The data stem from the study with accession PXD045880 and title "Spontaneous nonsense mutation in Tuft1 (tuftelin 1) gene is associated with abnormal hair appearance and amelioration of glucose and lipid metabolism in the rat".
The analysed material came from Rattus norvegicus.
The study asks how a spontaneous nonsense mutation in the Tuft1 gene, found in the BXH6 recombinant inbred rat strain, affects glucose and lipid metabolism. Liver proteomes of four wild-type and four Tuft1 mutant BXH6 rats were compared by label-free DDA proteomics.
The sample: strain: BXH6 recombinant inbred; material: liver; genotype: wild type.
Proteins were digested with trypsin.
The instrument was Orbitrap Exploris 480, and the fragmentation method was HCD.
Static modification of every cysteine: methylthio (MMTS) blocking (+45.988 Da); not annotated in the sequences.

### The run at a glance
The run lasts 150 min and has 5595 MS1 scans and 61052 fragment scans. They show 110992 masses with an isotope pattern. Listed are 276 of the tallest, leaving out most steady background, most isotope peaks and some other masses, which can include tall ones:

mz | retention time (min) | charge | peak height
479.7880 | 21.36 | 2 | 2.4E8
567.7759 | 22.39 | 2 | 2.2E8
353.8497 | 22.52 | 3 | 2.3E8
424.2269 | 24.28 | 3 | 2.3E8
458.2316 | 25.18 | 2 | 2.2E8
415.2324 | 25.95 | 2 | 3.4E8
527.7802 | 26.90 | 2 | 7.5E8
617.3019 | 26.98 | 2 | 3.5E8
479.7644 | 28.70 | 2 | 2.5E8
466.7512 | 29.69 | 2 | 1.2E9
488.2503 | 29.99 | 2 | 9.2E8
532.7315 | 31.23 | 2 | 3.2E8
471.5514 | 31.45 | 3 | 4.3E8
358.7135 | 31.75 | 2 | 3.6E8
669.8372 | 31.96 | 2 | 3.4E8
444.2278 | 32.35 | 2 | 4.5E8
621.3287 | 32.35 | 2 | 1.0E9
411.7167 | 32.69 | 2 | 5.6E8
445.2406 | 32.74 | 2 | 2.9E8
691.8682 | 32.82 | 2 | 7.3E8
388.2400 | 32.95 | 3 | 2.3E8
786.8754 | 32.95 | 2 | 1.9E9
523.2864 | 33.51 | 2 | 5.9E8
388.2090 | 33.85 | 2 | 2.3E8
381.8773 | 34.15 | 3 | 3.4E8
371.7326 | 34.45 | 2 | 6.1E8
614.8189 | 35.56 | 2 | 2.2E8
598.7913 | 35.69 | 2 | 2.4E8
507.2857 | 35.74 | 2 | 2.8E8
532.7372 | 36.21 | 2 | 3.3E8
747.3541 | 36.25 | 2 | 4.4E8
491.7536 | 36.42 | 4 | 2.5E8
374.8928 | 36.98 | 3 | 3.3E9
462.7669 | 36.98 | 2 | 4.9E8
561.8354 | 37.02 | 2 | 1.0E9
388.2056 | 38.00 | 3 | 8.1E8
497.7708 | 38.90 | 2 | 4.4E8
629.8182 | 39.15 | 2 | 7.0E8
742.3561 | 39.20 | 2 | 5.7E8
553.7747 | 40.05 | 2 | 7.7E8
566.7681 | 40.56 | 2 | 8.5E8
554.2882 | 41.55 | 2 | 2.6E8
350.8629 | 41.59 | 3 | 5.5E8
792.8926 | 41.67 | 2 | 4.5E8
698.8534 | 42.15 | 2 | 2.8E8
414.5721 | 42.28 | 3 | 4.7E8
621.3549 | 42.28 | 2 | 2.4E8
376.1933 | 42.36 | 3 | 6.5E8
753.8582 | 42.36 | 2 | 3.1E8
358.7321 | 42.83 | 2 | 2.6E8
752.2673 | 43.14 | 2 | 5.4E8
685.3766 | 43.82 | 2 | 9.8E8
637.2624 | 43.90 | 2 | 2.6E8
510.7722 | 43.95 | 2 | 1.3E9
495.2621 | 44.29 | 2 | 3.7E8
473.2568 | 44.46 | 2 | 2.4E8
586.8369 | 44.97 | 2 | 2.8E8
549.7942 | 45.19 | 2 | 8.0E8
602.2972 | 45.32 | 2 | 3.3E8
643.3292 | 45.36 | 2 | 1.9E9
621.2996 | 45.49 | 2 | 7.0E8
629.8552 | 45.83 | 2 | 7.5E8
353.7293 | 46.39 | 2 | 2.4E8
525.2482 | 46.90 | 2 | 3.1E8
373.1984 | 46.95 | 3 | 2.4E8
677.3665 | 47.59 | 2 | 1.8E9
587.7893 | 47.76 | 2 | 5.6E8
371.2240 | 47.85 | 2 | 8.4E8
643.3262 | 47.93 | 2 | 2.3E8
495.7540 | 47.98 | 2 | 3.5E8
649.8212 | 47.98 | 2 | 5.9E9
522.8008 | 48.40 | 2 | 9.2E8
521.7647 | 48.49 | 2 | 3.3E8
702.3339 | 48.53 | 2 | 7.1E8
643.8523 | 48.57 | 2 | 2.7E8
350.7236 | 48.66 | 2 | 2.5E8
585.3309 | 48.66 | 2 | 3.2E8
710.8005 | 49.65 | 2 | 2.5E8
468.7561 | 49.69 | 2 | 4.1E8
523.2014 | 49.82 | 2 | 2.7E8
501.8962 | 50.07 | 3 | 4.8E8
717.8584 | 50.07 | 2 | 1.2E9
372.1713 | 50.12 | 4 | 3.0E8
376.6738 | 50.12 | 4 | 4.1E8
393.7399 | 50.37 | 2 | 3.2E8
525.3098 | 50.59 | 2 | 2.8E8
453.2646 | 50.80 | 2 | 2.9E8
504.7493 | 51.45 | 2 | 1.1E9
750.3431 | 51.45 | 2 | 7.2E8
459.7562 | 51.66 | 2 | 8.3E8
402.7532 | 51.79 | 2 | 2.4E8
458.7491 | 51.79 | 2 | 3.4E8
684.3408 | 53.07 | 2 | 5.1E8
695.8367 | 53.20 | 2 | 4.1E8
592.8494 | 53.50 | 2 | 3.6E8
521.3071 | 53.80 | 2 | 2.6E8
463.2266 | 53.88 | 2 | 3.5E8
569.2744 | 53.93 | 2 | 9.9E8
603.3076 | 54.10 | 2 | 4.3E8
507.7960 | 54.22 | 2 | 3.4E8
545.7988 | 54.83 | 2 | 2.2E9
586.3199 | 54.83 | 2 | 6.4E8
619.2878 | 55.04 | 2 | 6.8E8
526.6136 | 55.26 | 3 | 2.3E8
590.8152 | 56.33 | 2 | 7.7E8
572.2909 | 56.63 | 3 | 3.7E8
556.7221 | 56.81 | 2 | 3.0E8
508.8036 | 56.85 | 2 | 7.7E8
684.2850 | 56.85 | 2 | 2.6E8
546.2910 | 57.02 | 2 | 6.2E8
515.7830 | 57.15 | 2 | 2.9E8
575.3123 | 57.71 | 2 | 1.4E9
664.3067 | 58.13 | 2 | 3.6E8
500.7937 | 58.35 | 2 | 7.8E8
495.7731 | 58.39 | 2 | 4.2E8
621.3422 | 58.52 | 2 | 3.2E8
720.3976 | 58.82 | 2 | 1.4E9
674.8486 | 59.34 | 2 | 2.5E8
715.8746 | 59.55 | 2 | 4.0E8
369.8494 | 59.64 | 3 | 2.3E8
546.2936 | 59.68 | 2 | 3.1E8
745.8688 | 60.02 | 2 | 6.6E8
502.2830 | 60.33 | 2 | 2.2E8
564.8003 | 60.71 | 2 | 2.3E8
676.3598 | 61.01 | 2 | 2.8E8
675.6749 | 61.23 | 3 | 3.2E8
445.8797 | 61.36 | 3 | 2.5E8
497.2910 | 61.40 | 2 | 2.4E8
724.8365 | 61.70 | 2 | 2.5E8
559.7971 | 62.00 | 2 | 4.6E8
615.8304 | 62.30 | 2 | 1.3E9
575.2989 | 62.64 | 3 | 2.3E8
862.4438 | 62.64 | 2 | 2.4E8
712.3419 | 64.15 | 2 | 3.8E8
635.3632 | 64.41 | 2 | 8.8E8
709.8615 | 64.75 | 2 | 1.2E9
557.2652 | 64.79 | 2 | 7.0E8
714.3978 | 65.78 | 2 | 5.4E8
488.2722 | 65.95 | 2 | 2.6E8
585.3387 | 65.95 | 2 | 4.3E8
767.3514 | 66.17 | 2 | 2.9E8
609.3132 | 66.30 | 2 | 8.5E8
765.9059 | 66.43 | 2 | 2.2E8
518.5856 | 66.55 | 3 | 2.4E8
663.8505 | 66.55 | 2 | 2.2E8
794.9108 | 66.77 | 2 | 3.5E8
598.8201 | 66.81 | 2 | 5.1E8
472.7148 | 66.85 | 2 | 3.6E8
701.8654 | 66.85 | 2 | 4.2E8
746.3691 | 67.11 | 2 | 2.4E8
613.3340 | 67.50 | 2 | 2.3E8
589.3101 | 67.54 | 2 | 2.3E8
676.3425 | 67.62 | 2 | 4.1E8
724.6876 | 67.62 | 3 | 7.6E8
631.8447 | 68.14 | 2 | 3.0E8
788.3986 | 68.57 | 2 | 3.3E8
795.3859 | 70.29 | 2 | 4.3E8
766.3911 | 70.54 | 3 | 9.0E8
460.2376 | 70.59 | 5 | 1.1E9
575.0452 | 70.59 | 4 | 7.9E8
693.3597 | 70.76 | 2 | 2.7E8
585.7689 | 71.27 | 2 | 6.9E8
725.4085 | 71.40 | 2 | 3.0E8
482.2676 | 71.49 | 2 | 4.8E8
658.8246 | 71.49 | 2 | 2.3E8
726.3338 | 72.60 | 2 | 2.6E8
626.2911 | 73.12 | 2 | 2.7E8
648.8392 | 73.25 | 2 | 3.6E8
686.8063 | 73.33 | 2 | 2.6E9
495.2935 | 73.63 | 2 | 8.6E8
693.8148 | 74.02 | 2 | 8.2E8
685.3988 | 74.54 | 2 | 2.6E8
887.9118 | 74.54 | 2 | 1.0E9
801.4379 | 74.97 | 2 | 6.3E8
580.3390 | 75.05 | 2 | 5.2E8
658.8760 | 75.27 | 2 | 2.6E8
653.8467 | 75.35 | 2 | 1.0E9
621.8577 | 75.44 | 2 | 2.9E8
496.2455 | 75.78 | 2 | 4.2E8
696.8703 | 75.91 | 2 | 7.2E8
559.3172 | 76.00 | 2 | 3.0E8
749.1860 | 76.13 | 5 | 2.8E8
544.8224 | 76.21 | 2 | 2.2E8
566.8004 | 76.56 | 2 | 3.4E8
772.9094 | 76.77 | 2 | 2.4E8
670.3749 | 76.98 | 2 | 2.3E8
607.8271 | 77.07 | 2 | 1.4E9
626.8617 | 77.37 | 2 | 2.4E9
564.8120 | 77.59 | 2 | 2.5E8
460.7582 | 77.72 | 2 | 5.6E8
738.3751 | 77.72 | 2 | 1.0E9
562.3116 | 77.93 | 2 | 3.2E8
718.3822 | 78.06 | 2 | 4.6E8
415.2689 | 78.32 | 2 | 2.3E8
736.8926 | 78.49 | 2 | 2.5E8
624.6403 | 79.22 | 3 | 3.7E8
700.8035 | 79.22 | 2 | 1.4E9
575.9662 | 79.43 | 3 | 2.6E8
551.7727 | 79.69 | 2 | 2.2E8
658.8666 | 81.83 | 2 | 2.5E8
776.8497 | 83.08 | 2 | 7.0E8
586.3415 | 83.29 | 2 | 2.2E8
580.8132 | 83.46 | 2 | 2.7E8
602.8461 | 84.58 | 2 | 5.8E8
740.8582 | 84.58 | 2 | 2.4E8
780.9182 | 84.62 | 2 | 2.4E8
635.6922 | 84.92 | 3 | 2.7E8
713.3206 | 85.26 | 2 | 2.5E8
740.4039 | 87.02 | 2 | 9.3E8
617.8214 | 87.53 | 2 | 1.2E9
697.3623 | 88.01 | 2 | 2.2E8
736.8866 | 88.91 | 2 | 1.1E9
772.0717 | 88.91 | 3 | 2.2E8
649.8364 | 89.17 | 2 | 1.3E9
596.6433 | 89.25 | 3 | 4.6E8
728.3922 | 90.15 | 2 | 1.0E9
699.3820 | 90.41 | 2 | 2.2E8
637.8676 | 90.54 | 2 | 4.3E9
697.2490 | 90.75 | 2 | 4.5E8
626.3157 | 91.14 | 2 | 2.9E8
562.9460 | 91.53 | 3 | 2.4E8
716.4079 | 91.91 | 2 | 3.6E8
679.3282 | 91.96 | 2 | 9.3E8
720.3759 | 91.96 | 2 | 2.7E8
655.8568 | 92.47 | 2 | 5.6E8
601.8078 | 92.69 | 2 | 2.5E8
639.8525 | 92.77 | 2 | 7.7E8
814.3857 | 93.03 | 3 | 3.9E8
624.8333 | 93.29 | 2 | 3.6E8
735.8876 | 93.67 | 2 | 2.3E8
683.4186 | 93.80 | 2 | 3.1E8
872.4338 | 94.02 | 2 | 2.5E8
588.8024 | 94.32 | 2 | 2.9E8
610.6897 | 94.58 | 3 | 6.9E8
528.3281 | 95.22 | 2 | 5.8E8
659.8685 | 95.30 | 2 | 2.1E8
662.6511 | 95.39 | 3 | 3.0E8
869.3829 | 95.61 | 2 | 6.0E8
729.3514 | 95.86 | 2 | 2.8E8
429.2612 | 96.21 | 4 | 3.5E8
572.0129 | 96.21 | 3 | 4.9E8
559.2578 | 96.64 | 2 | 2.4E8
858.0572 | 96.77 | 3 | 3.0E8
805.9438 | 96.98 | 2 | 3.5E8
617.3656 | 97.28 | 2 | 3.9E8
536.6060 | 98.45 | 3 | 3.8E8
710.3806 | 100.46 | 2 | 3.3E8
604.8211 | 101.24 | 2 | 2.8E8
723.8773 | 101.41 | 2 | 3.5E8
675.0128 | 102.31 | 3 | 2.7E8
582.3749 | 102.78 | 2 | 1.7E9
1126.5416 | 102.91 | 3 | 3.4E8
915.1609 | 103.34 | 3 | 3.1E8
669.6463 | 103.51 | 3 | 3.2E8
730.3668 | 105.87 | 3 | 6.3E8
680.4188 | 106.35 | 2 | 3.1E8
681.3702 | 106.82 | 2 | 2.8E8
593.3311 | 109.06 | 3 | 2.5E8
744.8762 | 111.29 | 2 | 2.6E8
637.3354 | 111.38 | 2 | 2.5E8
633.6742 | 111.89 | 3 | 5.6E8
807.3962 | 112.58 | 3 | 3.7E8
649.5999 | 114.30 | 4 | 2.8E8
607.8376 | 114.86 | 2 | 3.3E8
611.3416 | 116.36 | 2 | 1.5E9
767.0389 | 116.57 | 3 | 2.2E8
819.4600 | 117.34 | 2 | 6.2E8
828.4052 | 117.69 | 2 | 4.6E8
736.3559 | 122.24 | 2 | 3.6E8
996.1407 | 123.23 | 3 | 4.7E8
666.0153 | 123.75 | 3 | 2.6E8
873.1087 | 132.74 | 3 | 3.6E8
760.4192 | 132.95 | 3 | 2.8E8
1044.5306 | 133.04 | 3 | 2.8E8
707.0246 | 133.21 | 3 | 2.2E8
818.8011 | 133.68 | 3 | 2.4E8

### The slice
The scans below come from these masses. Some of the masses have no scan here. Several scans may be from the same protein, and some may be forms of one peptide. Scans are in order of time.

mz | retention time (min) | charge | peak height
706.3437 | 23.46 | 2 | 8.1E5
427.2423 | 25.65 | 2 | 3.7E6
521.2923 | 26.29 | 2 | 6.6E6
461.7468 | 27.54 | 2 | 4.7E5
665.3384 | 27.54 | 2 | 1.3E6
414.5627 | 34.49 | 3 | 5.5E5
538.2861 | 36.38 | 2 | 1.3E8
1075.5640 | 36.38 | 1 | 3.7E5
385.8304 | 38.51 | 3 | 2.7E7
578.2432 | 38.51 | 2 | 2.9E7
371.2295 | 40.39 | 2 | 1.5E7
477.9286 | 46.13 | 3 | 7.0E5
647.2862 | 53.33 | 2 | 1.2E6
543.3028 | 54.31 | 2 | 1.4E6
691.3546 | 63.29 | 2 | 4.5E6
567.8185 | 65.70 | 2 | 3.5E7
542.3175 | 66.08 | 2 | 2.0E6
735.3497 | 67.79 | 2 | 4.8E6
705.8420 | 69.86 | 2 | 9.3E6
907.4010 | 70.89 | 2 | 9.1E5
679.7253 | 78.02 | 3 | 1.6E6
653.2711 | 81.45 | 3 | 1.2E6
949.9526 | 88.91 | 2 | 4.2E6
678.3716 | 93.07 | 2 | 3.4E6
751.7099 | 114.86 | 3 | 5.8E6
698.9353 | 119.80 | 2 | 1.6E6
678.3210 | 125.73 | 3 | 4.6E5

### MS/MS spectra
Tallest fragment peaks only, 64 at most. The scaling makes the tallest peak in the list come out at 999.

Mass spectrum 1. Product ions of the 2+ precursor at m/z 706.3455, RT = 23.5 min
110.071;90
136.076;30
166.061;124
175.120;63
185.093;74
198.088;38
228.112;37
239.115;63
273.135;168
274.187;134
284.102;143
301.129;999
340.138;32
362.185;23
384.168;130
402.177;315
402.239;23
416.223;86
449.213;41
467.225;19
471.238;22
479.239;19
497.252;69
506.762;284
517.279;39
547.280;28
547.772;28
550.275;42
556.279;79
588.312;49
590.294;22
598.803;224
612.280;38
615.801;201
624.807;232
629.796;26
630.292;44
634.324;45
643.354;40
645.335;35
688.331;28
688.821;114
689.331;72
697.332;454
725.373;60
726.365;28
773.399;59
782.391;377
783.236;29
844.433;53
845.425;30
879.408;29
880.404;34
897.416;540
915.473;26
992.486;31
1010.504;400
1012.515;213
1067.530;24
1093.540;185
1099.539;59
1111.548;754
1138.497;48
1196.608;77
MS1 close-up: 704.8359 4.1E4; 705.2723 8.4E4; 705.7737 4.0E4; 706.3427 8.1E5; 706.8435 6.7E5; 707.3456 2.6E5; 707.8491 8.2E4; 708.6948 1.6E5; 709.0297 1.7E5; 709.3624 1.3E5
Labelled peaks:
175.120 → y1
198.088 → b3-H2O
416.223 → y4
506.762 → y10^2
517.279 → y5
550.275 → y11^2
590.294 → y12-NH3^2
598.803 → y12^2
634.324 → y13^2
645.335 → y6
697.332 → precursor-H2O^2
773.399 → y7
844.433 → y8
915.473 → y9
1012.515 → y10
1093.540 → b12
1099.539 → y11
1196.608 → y12
Sequences that fit:
1. GSAPSPAAQQTPGSR (strong)

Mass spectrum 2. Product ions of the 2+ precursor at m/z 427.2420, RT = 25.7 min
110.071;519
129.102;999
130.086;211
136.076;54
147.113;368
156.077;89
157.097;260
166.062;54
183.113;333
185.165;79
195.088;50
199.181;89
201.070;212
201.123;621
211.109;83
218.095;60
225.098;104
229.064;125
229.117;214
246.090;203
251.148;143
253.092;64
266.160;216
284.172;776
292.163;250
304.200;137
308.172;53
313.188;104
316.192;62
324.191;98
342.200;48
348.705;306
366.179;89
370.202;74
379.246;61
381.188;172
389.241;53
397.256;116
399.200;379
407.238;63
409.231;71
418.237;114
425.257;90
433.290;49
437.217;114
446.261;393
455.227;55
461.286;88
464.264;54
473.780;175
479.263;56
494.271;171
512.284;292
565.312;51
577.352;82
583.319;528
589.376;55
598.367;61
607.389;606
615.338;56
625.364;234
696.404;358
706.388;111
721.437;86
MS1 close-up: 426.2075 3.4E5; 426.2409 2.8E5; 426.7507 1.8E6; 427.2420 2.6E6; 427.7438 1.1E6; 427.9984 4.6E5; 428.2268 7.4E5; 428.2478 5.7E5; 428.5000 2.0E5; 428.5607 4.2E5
Labelled peaks:
110.071 → imm(H)
129.102 → y1-H2O
130.086 → y1-NH3
147.113 → y1
201.123 → a2
211.109 → b2-H2O
229.117 → b2
266.160 → y2-H2O
284.172 → y2
313.188 → y5^2
324.191 → b3-H2O
342.200 → b3
366.179 → int DLH
379.246 → y3-H2O
397.256 → y3
418.237 → precursor-H2O^2
479.263 → int LDLH
494.271 → y4-H2O
512.284 → y4
625.364 → y5
721.437 → y6-NH3
Sequences that fit:
1. DLLDLHK (strong)

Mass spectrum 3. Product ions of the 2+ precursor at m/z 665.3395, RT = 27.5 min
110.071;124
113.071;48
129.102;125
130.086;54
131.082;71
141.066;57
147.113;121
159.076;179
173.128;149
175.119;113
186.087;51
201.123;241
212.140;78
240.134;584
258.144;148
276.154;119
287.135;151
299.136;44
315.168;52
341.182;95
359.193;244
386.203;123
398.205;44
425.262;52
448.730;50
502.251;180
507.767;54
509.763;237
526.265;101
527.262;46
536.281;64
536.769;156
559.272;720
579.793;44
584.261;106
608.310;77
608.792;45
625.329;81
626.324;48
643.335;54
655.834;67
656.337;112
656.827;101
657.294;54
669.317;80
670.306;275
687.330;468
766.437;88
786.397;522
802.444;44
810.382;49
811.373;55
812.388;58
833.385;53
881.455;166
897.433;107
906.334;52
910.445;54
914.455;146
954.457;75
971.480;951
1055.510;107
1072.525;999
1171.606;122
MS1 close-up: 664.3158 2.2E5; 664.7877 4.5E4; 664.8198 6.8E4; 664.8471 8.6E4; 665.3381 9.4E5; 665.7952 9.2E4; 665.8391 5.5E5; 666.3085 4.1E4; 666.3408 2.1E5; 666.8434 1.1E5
Labelled peaks:
129.102 → y1-H2O
130.086 → y1-NH3
131.082 → a2
141.066 → b2-H2O
147.113 → y1
159.076 → b2
173.128 → int TV-CO
186.087 → int GQ
201.123 → int TV
240.134 → b3-H2O
258.144 → b3
276.154 → y2
287.135 → int TGQ
341.182 → b4-H2O
359.193 → b4
386.203 → int VTGQ
398.205 → b5-H2O
448.730 → y8-H2O^2
502.251 → y4
526.265 → b6-H2O
536.769 → y10^2
559.272 → y5
625.329 → b7-H2O
643.335 → b7
656.337 → precursor-H2O^2
656.827 → precursor-NH3^2
669.317 → y6-H2O
670.306 → y6-NH3
687.330 → y6
786.397 → y7
897.433 → y8-NH3
914.455 → y8
954.457 → y9-NH3
971.480 → y9
1055.510 → y10-NH3
1072.525 → y10
1171.606 → y11
Sequences that fit:
1. GTVTGQVQGPEEK (very strong)

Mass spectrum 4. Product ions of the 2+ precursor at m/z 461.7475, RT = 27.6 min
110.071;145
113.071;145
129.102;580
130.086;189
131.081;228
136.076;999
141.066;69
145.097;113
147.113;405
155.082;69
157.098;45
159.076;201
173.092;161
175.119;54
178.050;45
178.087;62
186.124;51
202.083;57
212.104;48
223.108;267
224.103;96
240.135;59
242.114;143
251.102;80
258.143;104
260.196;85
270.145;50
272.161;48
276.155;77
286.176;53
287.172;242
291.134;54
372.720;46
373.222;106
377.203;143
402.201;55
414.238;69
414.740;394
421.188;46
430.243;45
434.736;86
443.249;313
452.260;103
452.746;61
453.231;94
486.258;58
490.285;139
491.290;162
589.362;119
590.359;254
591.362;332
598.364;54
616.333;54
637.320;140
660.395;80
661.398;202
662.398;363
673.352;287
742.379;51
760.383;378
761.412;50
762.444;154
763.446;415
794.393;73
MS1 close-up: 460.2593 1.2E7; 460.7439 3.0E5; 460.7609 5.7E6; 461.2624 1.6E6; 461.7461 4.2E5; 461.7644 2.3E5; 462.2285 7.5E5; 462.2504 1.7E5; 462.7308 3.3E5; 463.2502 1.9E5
Labelled peaks:
129.102 → y1-H2O
130.086 → y1-NH3
147.113 → y1
240.135 → b2-H2O
258.143 → b2
276.155 → y2
452.746 → precursor-H2O^2
453.231 → precursor-NH3^2
794.393 → y6
Sequences that fit:
1. KEEFIEK (weak)
2. KLFEEEK (very weak)
Different peptides fit this precursor.

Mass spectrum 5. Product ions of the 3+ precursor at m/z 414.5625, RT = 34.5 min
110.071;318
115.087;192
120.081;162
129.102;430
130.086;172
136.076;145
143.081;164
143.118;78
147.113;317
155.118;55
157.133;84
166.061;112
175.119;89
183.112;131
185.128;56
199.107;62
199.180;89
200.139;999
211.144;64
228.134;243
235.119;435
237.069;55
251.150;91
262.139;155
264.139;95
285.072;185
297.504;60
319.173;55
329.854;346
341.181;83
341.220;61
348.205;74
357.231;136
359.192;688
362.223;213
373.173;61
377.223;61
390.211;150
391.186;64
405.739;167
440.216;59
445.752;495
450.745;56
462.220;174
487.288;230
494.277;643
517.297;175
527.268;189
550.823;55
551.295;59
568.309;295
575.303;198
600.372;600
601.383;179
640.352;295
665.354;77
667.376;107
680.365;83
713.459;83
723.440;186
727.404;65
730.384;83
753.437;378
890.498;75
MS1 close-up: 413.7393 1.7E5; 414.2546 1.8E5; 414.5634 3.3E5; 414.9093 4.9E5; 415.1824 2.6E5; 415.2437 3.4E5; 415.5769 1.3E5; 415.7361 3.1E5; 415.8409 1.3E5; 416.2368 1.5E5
Labelled peaks:
129.102 → y1-H2O
130.086 → y1-NH3
147.113 → y1
262.139 → y2
373.173 → y3-H2O
391.186 → y3
462.220 → y4
568.309 → b5
575.303 → y5
667.376 → b6
Sequences that fit:
1. KPINDVLAEDK (strong)

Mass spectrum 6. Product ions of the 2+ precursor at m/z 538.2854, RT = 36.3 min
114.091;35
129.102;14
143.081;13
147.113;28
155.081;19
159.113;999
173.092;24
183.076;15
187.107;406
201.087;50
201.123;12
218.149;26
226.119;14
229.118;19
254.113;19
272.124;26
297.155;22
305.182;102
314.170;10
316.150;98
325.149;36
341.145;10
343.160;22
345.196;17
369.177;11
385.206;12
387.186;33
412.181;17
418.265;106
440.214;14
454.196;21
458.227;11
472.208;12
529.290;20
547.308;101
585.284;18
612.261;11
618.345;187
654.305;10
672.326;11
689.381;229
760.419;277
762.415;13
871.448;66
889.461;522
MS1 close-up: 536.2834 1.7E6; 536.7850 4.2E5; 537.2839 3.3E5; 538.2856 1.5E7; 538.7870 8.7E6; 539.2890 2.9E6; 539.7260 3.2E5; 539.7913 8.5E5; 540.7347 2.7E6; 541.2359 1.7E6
Labelled peaks:
129.102 → y1-H2O
143.081 → int AA
147.113 → y1
159.113 → a2
173.092 → int EA-CO
183.076 → int EA-H2O
187.107 → b2
201.087 → int EA
201.123 → y2-NH3
218.149 → y2
229.118 → int VE
254.113 → int EAA-H2O
272.124 → int EAA
305.182 → y3
314.170 → int AEL
316.150 → b3
343.160 → int EAAA
345.196 → y7^2
369.177 → b4-H2O
385.206 → int AAEL
387.186 → b4
418.265 → y4
440.214 → b5-H2O
458.227 → b5
547.308 → y5
618.345 → y6
689.381 → y7
760.419 → y8
871.448 → y9-H2O
889.461 → y9
Sequences that fit:
1. SVEAAAELSAK (very strong)

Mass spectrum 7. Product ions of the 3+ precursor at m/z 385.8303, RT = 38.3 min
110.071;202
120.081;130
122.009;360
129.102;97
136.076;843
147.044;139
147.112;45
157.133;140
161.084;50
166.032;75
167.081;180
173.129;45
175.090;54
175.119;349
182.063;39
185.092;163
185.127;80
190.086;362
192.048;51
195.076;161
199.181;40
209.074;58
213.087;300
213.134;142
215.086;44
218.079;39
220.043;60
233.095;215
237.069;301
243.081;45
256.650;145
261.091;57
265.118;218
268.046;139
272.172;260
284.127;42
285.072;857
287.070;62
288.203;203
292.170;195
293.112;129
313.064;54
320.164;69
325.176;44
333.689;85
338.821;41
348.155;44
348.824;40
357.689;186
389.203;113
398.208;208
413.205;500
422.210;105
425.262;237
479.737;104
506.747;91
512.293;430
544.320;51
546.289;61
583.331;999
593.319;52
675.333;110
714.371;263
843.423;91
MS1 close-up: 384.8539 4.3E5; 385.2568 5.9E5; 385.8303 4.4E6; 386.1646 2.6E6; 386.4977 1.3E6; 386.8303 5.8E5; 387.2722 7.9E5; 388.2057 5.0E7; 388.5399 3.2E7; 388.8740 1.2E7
Labelled peaks:
110.071 → imm(H)
122.009 → a1
136.076 → imm(Y)
175.119 → y1
213.134 → y3^2
233.095 → int EM-CO
243.081 → int EM-H2O
256.650 → y4^2
261.091 → int EM
265.118 → int YE-CO
285.072 → a2
288.203 → y2
292.170 → y5^2
293.112 → int YE
313.064 → b2
357.689 → y6^2
413.205 → y7-H2O^2
422.210 → y7^2
425.262 → y3
512.293 → y4
583.331 → y5
714.371 → y6
Sequences that fit:
1. CYEMASHLR (very strong)

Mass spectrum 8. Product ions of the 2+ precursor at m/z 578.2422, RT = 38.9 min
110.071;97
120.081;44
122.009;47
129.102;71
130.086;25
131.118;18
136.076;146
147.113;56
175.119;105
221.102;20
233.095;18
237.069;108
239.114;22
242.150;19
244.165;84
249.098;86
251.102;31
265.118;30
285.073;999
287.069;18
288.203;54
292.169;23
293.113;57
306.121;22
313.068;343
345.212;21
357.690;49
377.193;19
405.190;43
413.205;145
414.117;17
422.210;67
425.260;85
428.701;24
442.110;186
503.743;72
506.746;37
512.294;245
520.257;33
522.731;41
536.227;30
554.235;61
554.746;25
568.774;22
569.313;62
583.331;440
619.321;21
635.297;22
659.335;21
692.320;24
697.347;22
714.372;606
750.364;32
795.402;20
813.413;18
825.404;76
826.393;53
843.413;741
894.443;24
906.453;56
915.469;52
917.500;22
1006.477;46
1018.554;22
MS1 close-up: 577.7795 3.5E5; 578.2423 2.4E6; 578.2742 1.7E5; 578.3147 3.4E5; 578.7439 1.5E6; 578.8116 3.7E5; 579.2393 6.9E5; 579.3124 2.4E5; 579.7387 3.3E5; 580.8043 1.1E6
The same neutral mass as scan 7, at another charge. Shared peaks include scan 7's y2, y3, y4, y5, y5^2, y6, y6^2 and y7^2.
Labelled peaks:
110.071 → imm(H)
122.009 → a1
136.076 → imm(Y)
175.119 → y1
265.118 → int YE-CO
285.073 → a2
288.203 → y2
292.169 → y5^2
293.113 → int YE
313.068 → b2
357.690 → y6^2
413.205 → y7-H2O^2
414.117 → a3
422.210 → y7^2
425.260 → y3
442.110 → b3
503.743 → y8^2
512.294 → y4
583.331 → y5
697.347 → y6-NH3
714.372 → y6
825.404 → y7-H2O
826.393 → y7-NH3
843.413 → y7
1006.477 → y8
Sequences that fit:
1. CYEMASHLR (very strong)

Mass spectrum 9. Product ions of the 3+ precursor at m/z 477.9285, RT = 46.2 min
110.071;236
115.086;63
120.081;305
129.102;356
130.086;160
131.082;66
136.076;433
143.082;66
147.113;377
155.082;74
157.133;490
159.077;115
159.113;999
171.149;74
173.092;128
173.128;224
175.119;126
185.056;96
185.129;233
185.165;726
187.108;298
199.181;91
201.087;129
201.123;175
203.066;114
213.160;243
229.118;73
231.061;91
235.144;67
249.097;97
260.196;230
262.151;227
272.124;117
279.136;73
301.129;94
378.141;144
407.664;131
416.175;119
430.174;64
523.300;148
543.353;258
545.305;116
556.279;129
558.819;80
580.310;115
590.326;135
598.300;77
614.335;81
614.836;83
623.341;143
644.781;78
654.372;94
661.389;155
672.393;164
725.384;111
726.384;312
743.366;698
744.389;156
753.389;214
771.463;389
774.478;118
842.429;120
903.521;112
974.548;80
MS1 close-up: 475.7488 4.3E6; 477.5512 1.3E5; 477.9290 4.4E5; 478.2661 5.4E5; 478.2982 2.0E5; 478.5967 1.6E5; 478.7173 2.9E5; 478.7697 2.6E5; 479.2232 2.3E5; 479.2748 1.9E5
Compared with scan 6, this peptide measures about 356.21 Da heavier. Recurring here: scan 6's b2 and y1. Moved by the same mass, divided by the ion's charge: scan 6's y3 to 661.389 (y6 here), y4 to 774.478 (y7 here), y5 to 903.521 (y8 here), y6 to 974.548 (y9 here), y7^2 to 523.300 (y10^2 here).
Labelled peaks:
129.102 → y1-H2O
130.086 → y1-NH3
147.113 → y1
159.113 → a2
187.108 → b2
260.196 → y2
272.124 → int EAA
523.300 → y10^2
558.819 → y11^2
614.335 → y12-H2O^2
614.836 → y12-NH3^2
623.341 → y12^2
661.389 → y6
753.389 → b8-H2O
774.478 → y7
903.521 → y8
974.548 → y9
Sequences that fit:
1. SVEAAAELSAKDLK (very strong)

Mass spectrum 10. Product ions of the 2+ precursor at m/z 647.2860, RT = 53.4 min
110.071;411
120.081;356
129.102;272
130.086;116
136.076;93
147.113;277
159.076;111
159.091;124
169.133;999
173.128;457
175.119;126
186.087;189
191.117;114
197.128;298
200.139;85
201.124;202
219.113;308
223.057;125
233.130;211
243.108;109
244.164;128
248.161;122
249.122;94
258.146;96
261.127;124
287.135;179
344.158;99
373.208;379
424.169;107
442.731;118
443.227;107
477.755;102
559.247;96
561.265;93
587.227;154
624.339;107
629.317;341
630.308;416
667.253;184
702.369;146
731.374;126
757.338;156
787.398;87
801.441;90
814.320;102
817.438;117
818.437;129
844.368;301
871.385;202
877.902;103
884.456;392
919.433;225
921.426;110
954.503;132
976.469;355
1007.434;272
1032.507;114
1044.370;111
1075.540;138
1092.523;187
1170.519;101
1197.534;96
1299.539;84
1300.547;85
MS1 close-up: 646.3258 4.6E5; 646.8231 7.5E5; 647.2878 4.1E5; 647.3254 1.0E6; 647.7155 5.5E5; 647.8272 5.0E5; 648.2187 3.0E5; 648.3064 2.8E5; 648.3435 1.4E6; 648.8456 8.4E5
Labelled peaks:
129.102 → y1-H2O
130.086 → y1-NH3
136.076 → imm(Y)
147.113 → y1
159.076 → b2
200.139 → y2-H2O
201.124 → y2-NH3
287.135 → b3
424.169 → y4
559.247 → y10-H2O^2
587.227 → y5
757.338 → y7
844.368 → y8
1007.434 → y9
Sequences that fit:
1. TGQYSGIYGCAK (very strong)

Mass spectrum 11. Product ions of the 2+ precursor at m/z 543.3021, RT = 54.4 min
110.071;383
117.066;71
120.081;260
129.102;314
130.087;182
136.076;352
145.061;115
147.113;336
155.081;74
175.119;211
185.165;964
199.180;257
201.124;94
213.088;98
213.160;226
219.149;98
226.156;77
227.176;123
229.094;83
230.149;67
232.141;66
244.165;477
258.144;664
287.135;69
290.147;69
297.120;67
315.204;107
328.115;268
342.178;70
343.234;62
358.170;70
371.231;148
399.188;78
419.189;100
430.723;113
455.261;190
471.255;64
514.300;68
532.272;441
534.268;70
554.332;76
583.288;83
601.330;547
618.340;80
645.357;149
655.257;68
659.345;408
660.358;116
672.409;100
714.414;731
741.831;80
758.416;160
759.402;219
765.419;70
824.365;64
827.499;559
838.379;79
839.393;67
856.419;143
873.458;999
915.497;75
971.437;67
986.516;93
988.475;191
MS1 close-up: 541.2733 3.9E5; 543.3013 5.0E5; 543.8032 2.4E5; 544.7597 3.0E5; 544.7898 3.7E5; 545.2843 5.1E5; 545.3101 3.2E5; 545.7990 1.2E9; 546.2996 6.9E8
Labelled peaks:
175.119 → y1
185.165 → a2
213.160 → b2
290.147 → y2
342.178 → int INN
419.189 → y3
455.261 → int INNI
532.272 → y4
554.332 → b5
645.357 → y5
759.402 → y6
856.419 → y7-NH3
873.458 → y7
986.516 → y8
Sequences that fit:
1. VINNILEDR (very strong)

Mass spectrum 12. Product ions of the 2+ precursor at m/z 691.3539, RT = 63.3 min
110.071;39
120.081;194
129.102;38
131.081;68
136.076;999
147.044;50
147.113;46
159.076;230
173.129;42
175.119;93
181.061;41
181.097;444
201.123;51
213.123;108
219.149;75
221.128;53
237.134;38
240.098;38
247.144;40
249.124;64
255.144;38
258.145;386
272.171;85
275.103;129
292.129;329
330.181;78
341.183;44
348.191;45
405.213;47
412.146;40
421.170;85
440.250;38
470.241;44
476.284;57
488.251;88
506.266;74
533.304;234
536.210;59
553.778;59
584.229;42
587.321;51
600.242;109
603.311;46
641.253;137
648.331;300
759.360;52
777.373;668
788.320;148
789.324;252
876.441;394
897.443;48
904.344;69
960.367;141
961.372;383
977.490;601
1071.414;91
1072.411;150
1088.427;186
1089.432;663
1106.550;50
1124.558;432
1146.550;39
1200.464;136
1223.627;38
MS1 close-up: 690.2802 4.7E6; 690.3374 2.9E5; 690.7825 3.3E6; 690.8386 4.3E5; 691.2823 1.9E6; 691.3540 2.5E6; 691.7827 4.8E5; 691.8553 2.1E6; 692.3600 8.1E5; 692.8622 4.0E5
Labelled peaks:
136.076 → imm(Y)
175.119 → y1
258.145 → int SAV
506.266 → y4
759.360 → b7-H2O
777.373 → b7
876.441 → b8
897.443 → y7
Sequences that fit:
1. LNSAVEYVPYAR (very weak)
Likely also present: YQQGDFGYCPR [z=2] - y2 272.171, b2 292.129, y3 421.170, y4 584.229, y5 641.253, y6 788.320, y8 960.367, y9 1088.427

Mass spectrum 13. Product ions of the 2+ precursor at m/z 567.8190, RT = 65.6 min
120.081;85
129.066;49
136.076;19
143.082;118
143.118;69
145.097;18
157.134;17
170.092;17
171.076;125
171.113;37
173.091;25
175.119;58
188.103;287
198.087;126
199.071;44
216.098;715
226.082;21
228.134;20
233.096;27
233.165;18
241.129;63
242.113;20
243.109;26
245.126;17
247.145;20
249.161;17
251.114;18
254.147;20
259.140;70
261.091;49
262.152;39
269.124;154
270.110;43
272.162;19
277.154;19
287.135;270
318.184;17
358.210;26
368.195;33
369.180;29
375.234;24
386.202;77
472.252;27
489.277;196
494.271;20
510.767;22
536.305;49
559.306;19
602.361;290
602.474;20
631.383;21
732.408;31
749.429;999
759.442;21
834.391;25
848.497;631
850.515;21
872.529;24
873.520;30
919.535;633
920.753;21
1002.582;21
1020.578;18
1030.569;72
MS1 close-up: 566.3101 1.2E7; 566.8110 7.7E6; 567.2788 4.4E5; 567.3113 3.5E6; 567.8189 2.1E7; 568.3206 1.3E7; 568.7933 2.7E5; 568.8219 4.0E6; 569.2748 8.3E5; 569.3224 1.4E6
Labelled peaks:
120.081 → imm(F)
143.118 → int AV-CO
145.097 → int TA-CO
171.113 → int AV
173.091 → int TA
175.119 → y1
188.103 → a2
198.087 → b2-H2O
199.071 → b2-NH3
216.098 → b2
228.134 → int IN
245.126 → y2-NH3
247.145 → int VF
259.140 → a3
262.152 → y2
269.124 → b3-H2O
270.110 → b3-NH3
272.162 → int TAV
287.135 → b3
358.210 → y3-NH3
368.195 → b4-H2O
369.180 → b4-NH3
375.234 → y3
386.202 → b4
472.252 → y4-NH3
489.277 → y4
559.306 → precursor-NH3^2
602.361 → y5
732.408 → y6-NH3
749.429 → y6
848.497 → y7
919.535 → y8
1020.578 → y9
Sequences that fit:
1. NTAVFINISR (very strong)

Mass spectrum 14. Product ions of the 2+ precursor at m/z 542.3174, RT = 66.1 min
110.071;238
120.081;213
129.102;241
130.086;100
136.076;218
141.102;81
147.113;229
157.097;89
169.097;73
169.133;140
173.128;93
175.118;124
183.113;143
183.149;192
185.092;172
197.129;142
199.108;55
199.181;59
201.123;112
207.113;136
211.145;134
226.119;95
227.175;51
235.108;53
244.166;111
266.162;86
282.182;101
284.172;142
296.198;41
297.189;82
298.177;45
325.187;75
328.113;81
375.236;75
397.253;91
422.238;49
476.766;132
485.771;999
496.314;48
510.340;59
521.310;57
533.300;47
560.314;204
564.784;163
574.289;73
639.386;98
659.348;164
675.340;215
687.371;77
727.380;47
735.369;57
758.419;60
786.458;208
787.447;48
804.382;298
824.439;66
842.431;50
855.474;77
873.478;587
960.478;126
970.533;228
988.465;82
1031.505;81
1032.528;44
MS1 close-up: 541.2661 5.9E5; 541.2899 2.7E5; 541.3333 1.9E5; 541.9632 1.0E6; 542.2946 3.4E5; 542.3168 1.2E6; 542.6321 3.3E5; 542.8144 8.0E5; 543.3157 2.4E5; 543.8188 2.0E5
Labelled peaks:
110.071 → imm(H)
120.081 → imm(F)
129.102 → y1-H2O
130.086 → y1-NH3
147.113 → y1
157.097 → int PS-CO
183.149 → a2
185.092 → int PS
199.181 → int LL-CO
207.113 → int SF-CO
211.145 → b2
227.175 → int LL
235.108 → int SF
266.162 → y2-H2O
284.172 → y2
298.177 → b3
397.253 → y3
476.766 → y8-H2O^2
485.771 → y8^2
510.340 → y4
533.300 → precursor-H2O^2
574.289 → b5
639.386 → y5
687.371 → b6
786.458 → y6
855.474 → y7-H2O
873.478 → y7
970.533 → y8
Sequences that fit:
1. LPSFELLHK (very strong)
Likely also present: VTVPVPAGVEDGQTVR [z=3] - y1 175.118, b2 201.123, y3 375.236, b5 496.314, y5 560.314, y6 675.340, y7 804.382, y9 960.478, y10 1031.505

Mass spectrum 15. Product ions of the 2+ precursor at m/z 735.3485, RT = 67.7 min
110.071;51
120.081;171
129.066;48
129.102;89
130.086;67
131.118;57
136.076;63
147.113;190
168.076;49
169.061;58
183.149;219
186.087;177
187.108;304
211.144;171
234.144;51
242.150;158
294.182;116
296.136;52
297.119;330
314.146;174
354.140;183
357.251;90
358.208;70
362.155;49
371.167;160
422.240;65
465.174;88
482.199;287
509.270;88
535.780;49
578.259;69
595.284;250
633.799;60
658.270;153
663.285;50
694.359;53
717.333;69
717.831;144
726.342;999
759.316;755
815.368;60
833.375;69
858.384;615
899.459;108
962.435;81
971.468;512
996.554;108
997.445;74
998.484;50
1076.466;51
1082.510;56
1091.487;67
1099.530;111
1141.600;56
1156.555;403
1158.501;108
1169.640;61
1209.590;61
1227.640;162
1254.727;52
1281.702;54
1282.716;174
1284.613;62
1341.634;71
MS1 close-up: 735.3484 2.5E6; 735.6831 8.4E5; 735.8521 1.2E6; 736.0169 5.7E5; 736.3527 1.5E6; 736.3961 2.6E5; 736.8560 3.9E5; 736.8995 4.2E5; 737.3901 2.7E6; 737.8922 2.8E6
Labelled peaks:
120.081 → imm(F)
129.066 → int GA
129.102 → y1-H2O
130.086 → y1-NH3
147.113 → y1
168.076 → b2-H2O
169.061 → b2-NH3
186.087 → b2
242.150 → int QL
294.182 → y2
296.136 → b3-H2O
297.119 → b3-NH3
314.146 → b3
354.140 → b4-NH3
371.167 → b4
422.240 → y4
482.199 → b5-NH3
509.270 → y5
595.284 → b6-NH3
633.799 → y12-H2O^2
658.270 → y6
694.359 → b7-NH3
726.342 → precursor-H2O^2
759.316 → y7
858.384 → y8
971.468 → y9
1082.510 → y10-NH3
1099.530 → y10
1156.555 → y11
1158.501 → b12-H2O
1284.613 → y12
1341.634 → y13
Sequences that fit:
1. QGQGQLVTCSGAFK (very strong)

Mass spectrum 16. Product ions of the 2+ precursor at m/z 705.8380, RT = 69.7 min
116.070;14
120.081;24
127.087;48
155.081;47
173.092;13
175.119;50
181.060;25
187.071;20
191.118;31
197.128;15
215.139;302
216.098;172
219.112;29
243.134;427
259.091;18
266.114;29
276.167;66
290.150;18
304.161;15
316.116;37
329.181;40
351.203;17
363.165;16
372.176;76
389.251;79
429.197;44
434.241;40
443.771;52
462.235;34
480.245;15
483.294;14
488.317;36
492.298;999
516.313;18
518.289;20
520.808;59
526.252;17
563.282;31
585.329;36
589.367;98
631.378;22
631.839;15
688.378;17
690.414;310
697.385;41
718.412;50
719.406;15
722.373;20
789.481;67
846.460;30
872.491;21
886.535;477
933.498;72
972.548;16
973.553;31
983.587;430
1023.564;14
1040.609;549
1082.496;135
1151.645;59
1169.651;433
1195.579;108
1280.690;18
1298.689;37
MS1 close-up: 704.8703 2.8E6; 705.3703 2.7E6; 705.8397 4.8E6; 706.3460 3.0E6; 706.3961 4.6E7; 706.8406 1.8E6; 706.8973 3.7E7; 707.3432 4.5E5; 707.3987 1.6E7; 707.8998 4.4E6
Labelled peaks:
175.119 → y1
216.098 → b2
276.167 → y2
329.181 → b3
389.251 → y3
518.289 → y4
631.378 → y5
718.412 → y6
846.460 → y7
933.498 → y8
1082.496 → y9
1195.579 → y10
Sequences that fit:
1. SQLCSQSLEITR (strong)
Likely also present: LEEGPPVTTVLTR [z=2] - b2 243.134, b3 372.176, b4 429.197, y4 488.317, b5 526.252, y5 589.367, y6 690.414, b7 722.373, y7 789.481, y8 886.535, y9 983.587, y10 1040.609, y11 1169.651, y12 1298.689

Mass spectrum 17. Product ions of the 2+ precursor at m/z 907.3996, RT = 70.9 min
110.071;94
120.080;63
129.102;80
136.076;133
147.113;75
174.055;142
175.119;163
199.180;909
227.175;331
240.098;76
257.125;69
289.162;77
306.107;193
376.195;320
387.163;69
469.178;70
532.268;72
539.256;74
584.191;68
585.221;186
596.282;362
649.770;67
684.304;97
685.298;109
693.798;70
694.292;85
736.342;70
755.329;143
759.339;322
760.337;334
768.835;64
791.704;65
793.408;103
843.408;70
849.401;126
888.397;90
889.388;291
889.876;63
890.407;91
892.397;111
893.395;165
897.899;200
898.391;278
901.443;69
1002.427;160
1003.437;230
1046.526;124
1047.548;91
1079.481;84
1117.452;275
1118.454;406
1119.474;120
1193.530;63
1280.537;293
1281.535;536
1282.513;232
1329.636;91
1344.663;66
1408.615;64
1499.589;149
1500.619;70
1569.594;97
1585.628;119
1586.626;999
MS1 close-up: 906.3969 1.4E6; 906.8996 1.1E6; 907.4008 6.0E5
Labelled peaks:
120.080 → imm(F)
136.076 → imm(Y)
175.119 → y1
289.162 → y2
376.195 → y3
539.256 → y4
596.282 → y5
759.339 → y6
888.397 → y7
898.391 → precursor-H2O^2
1002.427 → y8
1117.452 → y9
Sequences that fit:
1. FISWYDNEYGYSNR (very strong)

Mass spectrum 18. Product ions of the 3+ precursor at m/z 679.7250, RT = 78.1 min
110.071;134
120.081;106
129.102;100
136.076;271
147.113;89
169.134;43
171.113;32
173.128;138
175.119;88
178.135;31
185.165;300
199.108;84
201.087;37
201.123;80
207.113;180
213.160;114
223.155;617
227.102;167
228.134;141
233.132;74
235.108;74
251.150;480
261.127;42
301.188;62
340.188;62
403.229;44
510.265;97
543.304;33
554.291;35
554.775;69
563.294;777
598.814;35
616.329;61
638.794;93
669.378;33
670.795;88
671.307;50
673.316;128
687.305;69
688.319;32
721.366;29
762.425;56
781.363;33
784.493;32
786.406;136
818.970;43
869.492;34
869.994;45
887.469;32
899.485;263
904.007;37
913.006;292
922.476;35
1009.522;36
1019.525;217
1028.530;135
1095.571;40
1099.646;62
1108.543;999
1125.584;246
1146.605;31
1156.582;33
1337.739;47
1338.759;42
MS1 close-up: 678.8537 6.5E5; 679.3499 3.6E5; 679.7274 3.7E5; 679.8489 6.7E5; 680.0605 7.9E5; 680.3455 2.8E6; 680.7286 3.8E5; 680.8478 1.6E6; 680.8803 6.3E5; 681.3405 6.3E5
Labelled peaks:
110.071 → imm(H)
129.102 → y1-H2O
147.113 → y1
185.165 → a2
213.160 → b2
669.378 → y12^2
762.425 → y14^2
818.970 → y15^2
869.492 → y16^2
869.994 → y16^2 M+1
904.007 → y17-H2O^2
913.006 → y17^2
1337.739 → y12
Sequences that fit:
1. VISTLSVGVDHLALDEIKK (strong)

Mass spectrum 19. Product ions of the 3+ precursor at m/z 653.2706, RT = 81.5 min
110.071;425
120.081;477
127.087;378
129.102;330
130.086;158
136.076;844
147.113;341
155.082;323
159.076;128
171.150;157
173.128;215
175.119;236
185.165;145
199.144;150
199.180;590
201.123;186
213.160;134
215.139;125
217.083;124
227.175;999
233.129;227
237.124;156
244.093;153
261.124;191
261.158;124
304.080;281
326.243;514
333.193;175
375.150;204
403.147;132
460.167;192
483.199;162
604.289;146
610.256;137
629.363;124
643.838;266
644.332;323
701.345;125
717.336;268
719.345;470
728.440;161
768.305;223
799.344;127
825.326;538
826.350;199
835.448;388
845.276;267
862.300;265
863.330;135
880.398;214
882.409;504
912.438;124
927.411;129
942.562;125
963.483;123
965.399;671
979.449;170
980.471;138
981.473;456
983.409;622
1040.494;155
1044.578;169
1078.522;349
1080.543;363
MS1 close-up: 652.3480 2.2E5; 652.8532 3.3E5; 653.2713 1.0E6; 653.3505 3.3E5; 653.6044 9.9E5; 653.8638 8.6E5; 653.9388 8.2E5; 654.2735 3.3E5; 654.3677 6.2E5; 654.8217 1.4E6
Labelled peaks:
127.087 → a2
129.102 → y1-H2O
130.086 → y1-NH3
147.113 → y1
155.082 → b2
304.080 → b3
333.193 → y2
375.150 → a4
403.147 → b4
460.167 → int SENE
483.199 → y9-H2O^2
610.256 → y4
845.276 → b8-NH3
862.300 → b8
965.399 → y9-H2O
983.409 → y9
Sequences that fit:
1. GPCVSENEIGTGGTCQWK (very strong)

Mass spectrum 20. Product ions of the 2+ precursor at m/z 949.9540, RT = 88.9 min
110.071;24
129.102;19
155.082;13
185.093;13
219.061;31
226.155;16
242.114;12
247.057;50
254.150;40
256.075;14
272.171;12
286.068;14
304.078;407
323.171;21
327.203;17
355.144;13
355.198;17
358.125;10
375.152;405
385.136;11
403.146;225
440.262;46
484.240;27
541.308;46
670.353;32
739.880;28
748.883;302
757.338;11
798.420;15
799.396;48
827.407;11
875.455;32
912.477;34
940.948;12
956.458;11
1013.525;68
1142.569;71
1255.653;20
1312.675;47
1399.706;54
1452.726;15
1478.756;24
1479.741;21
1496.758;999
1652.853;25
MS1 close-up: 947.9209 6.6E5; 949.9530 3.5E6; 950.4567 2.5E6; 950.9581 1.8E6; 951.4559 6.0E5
Labelled peaks:
155.082 → int PG
185.093 → int PS
219.061 → a2
242.114 → int PSG
247.057 → b2
254.150 → int PGV
272.171 → y2
286.068 → b3-H2O
304.078 → b3
355.198 → int PSGL
375.152 → a4
385.136 → b4-H2O
403.146 → b4
440.262 → y4
484.240 → int PSGLE
541.308 → y5
670.353 → y6
739.880 → y14-H2O^2
748.883 → y14^2
757.338 → b8
798.420 → y15^2
799.396 → y7
875.455 → y17^2
912.477 → y8
940.948 → precursor-H2O^2
1013.525 → y9
1142.569 → y10
1255.653 → y11
1312.675 → y12
1399.706 → y13
1478.756 → y14-H2O
1479.741 → y14-NH3
1496.758 → y14
1652.853 → y16
Sequences that fit:
1. CPGVPSGLETLEETPAPR (very strong)

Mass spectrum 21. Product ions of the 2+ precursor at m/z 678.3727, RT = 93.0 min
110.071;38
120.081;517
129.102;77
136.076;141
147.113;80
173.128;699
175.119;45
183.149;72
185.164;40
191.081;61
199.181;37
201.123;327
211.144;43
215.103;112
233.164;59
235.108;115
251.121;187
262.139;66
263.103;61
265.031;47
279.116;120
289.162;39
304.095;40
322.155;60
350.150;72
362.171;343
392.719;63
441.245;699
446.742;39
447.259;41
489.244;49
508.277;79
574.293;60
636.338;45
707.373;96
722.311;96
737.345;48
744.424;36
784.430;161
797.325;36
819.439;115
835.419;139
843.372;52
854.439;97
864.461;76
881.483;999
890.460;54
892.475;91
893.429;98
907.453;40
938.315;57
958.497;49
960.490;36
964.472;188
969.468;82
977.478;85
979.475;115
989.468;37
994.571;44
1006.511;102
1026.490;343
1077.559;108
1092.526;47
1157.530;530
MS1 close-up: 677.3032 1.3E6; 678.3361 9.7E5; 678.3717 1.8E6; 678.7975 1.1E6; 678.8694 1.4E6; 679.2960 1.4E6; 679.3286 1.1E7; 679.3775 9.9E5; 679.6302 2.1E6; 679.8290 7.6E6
Labelled peaks:
120.081 → imm(F)
175.119 → y1
215.103 → b2
289.162 → y2
362.171 → b3
392.719 → y7^2
441.245 → y8^2
574.293 → y5
784.430 → y7
864.461 → y8-NH3
881.483 → y8
994.571 → y9
Sequences that fit:
1. VDFLPPIGVENR (very strong)
Likely also present: TVMGDFAQFVDK [z=2] - y1 147.113, b2 201.123, y2 262.139, y4 508.277, y5 636.338, y6 707.373, y7 854.439, y8 969.468, y9 1026.490, y10 1157.530

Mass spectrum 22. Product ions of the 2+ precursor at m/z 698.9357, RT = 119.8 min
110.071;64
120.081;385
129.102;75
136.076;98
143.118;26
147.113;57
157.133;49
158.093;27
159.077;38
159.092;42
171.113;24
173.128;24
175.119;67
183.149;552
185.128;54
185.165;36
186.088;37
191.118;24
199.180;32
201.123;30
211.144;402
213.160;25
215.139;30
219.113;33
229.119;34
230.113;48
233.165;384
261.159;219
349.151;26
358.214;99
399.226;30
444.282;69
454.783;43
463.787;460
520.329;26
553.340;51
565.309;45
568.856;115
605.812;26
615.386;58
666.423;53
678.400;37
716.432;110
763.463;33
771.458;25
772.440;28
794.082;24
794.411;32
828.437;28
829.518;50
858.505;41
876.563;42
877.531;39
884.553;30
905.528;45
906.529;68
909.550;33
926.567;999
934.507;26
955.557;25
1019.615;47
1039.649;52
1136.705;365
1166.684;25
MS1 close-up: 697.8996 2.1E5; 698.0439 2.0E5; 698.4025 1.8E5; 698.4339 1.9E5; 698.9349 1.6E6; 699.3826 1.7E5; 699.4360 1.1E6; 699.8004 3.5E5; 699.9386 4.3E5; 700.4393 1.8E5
Labelled peaks:
120.081 → imm(F)
129.102 → y1-H2O
147.113 → y1
183.149 → int LP-CO
211.144 → int LP
215.139 → int LT
230.113 → int TQ
233.165 → a2
261.159 → b2
358.214 → b3
454.783 → y8-H2O^2
463.787 → y8^2
520.329 → y9^2
568.856 → y10^2
615.386 → y5
666.423 → int PLTQLL
716.432 → y6
829.518 → y7
909.550 → y8-NH3
926.567 → y8
1039.649 → y9
1136.705 → b10
Sequences that fit:
1. FLPLPLTQLLNK (very strong)

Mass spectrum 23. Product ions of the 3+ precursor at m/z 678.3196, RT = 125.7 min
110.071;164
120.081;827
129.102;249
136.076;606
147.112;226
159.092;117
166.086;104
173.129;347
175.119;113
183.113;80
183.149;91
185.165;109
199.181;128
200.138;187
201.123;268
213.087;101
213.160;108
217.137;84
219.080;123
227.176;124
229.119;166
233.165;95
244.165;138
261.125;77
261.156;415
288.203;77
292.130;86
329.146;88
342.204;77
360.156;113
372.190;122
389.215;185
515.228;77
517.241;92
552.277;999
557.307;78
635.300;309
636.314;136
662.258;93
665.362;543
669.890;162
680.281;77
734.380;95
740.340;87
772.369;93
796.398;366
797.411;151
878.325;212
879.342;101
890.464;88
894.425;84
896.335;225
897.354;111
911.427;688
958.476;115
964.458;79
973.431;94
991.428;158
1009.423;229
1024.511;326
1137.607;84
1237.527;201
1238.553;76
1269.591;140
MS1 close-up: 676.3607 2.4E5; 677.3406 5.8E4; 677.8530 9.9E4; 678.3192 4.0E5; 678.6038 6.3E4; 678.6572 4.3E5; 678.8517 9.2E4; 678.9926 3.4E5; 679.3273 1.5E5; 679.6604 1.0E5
Labelled peaks:
129.102 → y1-H2O
136.076 → imm(Y)
147.112 → y1
159.092 → imm(W)
199.181 → int IL-CO
201.123 → int LD-CO
227.176 → int IL
229.119 → int LD
261.156 → y3
292.130 → int YQ
329.146 → b4-H2O
342.204 → int ILD
360.156 → int LDM
372.190 → y4-NH3
389.215 → y4
515.228 → b5-H2O
552.277 → y5
662.258 → b6-H2O
665.362 → y6
680.281 → b6
796.398 → y7
878.325 → b8-H2O
894.425 → y15^2
896.335 → b8
911.427 → y8
964.458 → y17-H2O^2
991.428 → b9-H2O
1009.423 → b9
1024.511 → y9
1137.607 → y10
1237.527 → b11
Sequences that fit:
1. SGTTWM(ox)SEILDMIYQGGK (very strong)

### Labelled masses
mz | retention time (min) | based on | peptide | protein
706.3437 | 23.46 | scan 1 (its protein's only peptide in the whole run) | GSAPSPAAQQTPGSR | Tpcn1 (rests on one peptide)
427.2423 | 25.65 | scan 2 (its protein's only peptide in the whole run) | DLLDLHK | Fibp (rests on one peptide)
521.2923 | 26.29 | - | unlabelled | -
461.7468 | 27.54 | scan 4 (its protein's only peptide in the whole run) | KEEFIEK (only a guess) | Ccdc88a, if the peptide is right (rests on one peptide)
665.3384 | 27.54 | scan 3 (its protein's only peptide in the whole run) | GTVTGQVQGPEEK | Acyp2 (rests on one peptide)
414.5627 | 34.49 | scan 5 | KPINDVLAEDK | Mrps22
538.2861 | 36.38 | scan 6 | SVEAAAELSAK | Ptms
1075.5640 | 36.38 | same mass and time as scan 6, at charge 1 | SVEAAAELSAK | Ptms
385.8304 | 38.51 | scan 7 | CYEMASHLR | Pfn1
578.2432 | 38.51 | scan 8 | CYEMASHLR | Pfn1
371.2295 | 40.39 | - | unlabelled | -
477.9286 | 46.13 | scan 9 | SVEAAAELSAKDLK | Ptms
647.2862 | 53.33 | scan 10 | TGQYSGIYGCAK | Slc25a24
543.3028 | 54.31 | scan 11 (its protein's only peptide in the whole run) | VINNILEDR | Ascc2 (rests on one peptide)
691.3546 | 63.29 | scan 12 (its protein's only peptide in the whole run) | LNSAVEYVPYAR (only a guess) | Mocs3, if the peptide is right (rests on one peptide)
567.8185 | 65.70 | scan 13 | NTAVFINISR | Grhpr
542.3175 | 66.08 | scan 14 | LPSFELLHK | Ddb1
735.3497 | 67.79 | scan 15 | QGQGQLVTCSGAFK | Ddb1
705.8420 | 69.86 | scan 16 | SQLCSQSLEITR | Uso1
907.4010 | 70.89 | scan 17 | FISWYDNEYGYSNR | a variant or close relative of Gapdh
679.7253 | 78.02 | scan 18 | VISTLSVGVDHLALDEIKK | Grhpr
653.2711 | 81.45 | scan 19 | GPCVSENEIGTGGTCQWK | Sec23a
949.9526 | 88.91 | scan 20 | CPGVPSGLETLEETPAPR | Sult1a1
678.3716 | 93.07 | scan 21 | VDFLPPIGVENR | Man1a1
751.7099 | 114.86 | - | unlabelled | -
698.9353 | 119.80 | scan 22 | FLPLPLTQLLNK | Retsat
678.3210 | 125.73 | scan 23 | SGTTWM(ox)SEILDMIYQGGK | Sult1a1

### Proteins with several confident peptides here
- Scans 6 and 9: 2 peptides of Parathymosin (Ptms, P04550). These scans cover residues 5-18 of its 102 residues.
- Scans 13 and 18: 2 peptides of Glyoxylate reductase/hydroxypyruvate reductase (Grhpr, A0A8J8XIM5). These scans cover residues 121-139 and 280-289 of its 372 residues.
- Scans 14 and 15: 2 peptides of DNA damage-binding protein 1 (Ddb1, Q9ESW0). These scans cover residues 370-383 and 571-579 of its 1140 residues.
- Scans 20 and 23: 2 peptides of Sulfotransferase 1A1 (Sult1a1, P17988). These scans cover residues 45-62 and 82-99 of its 291 residues.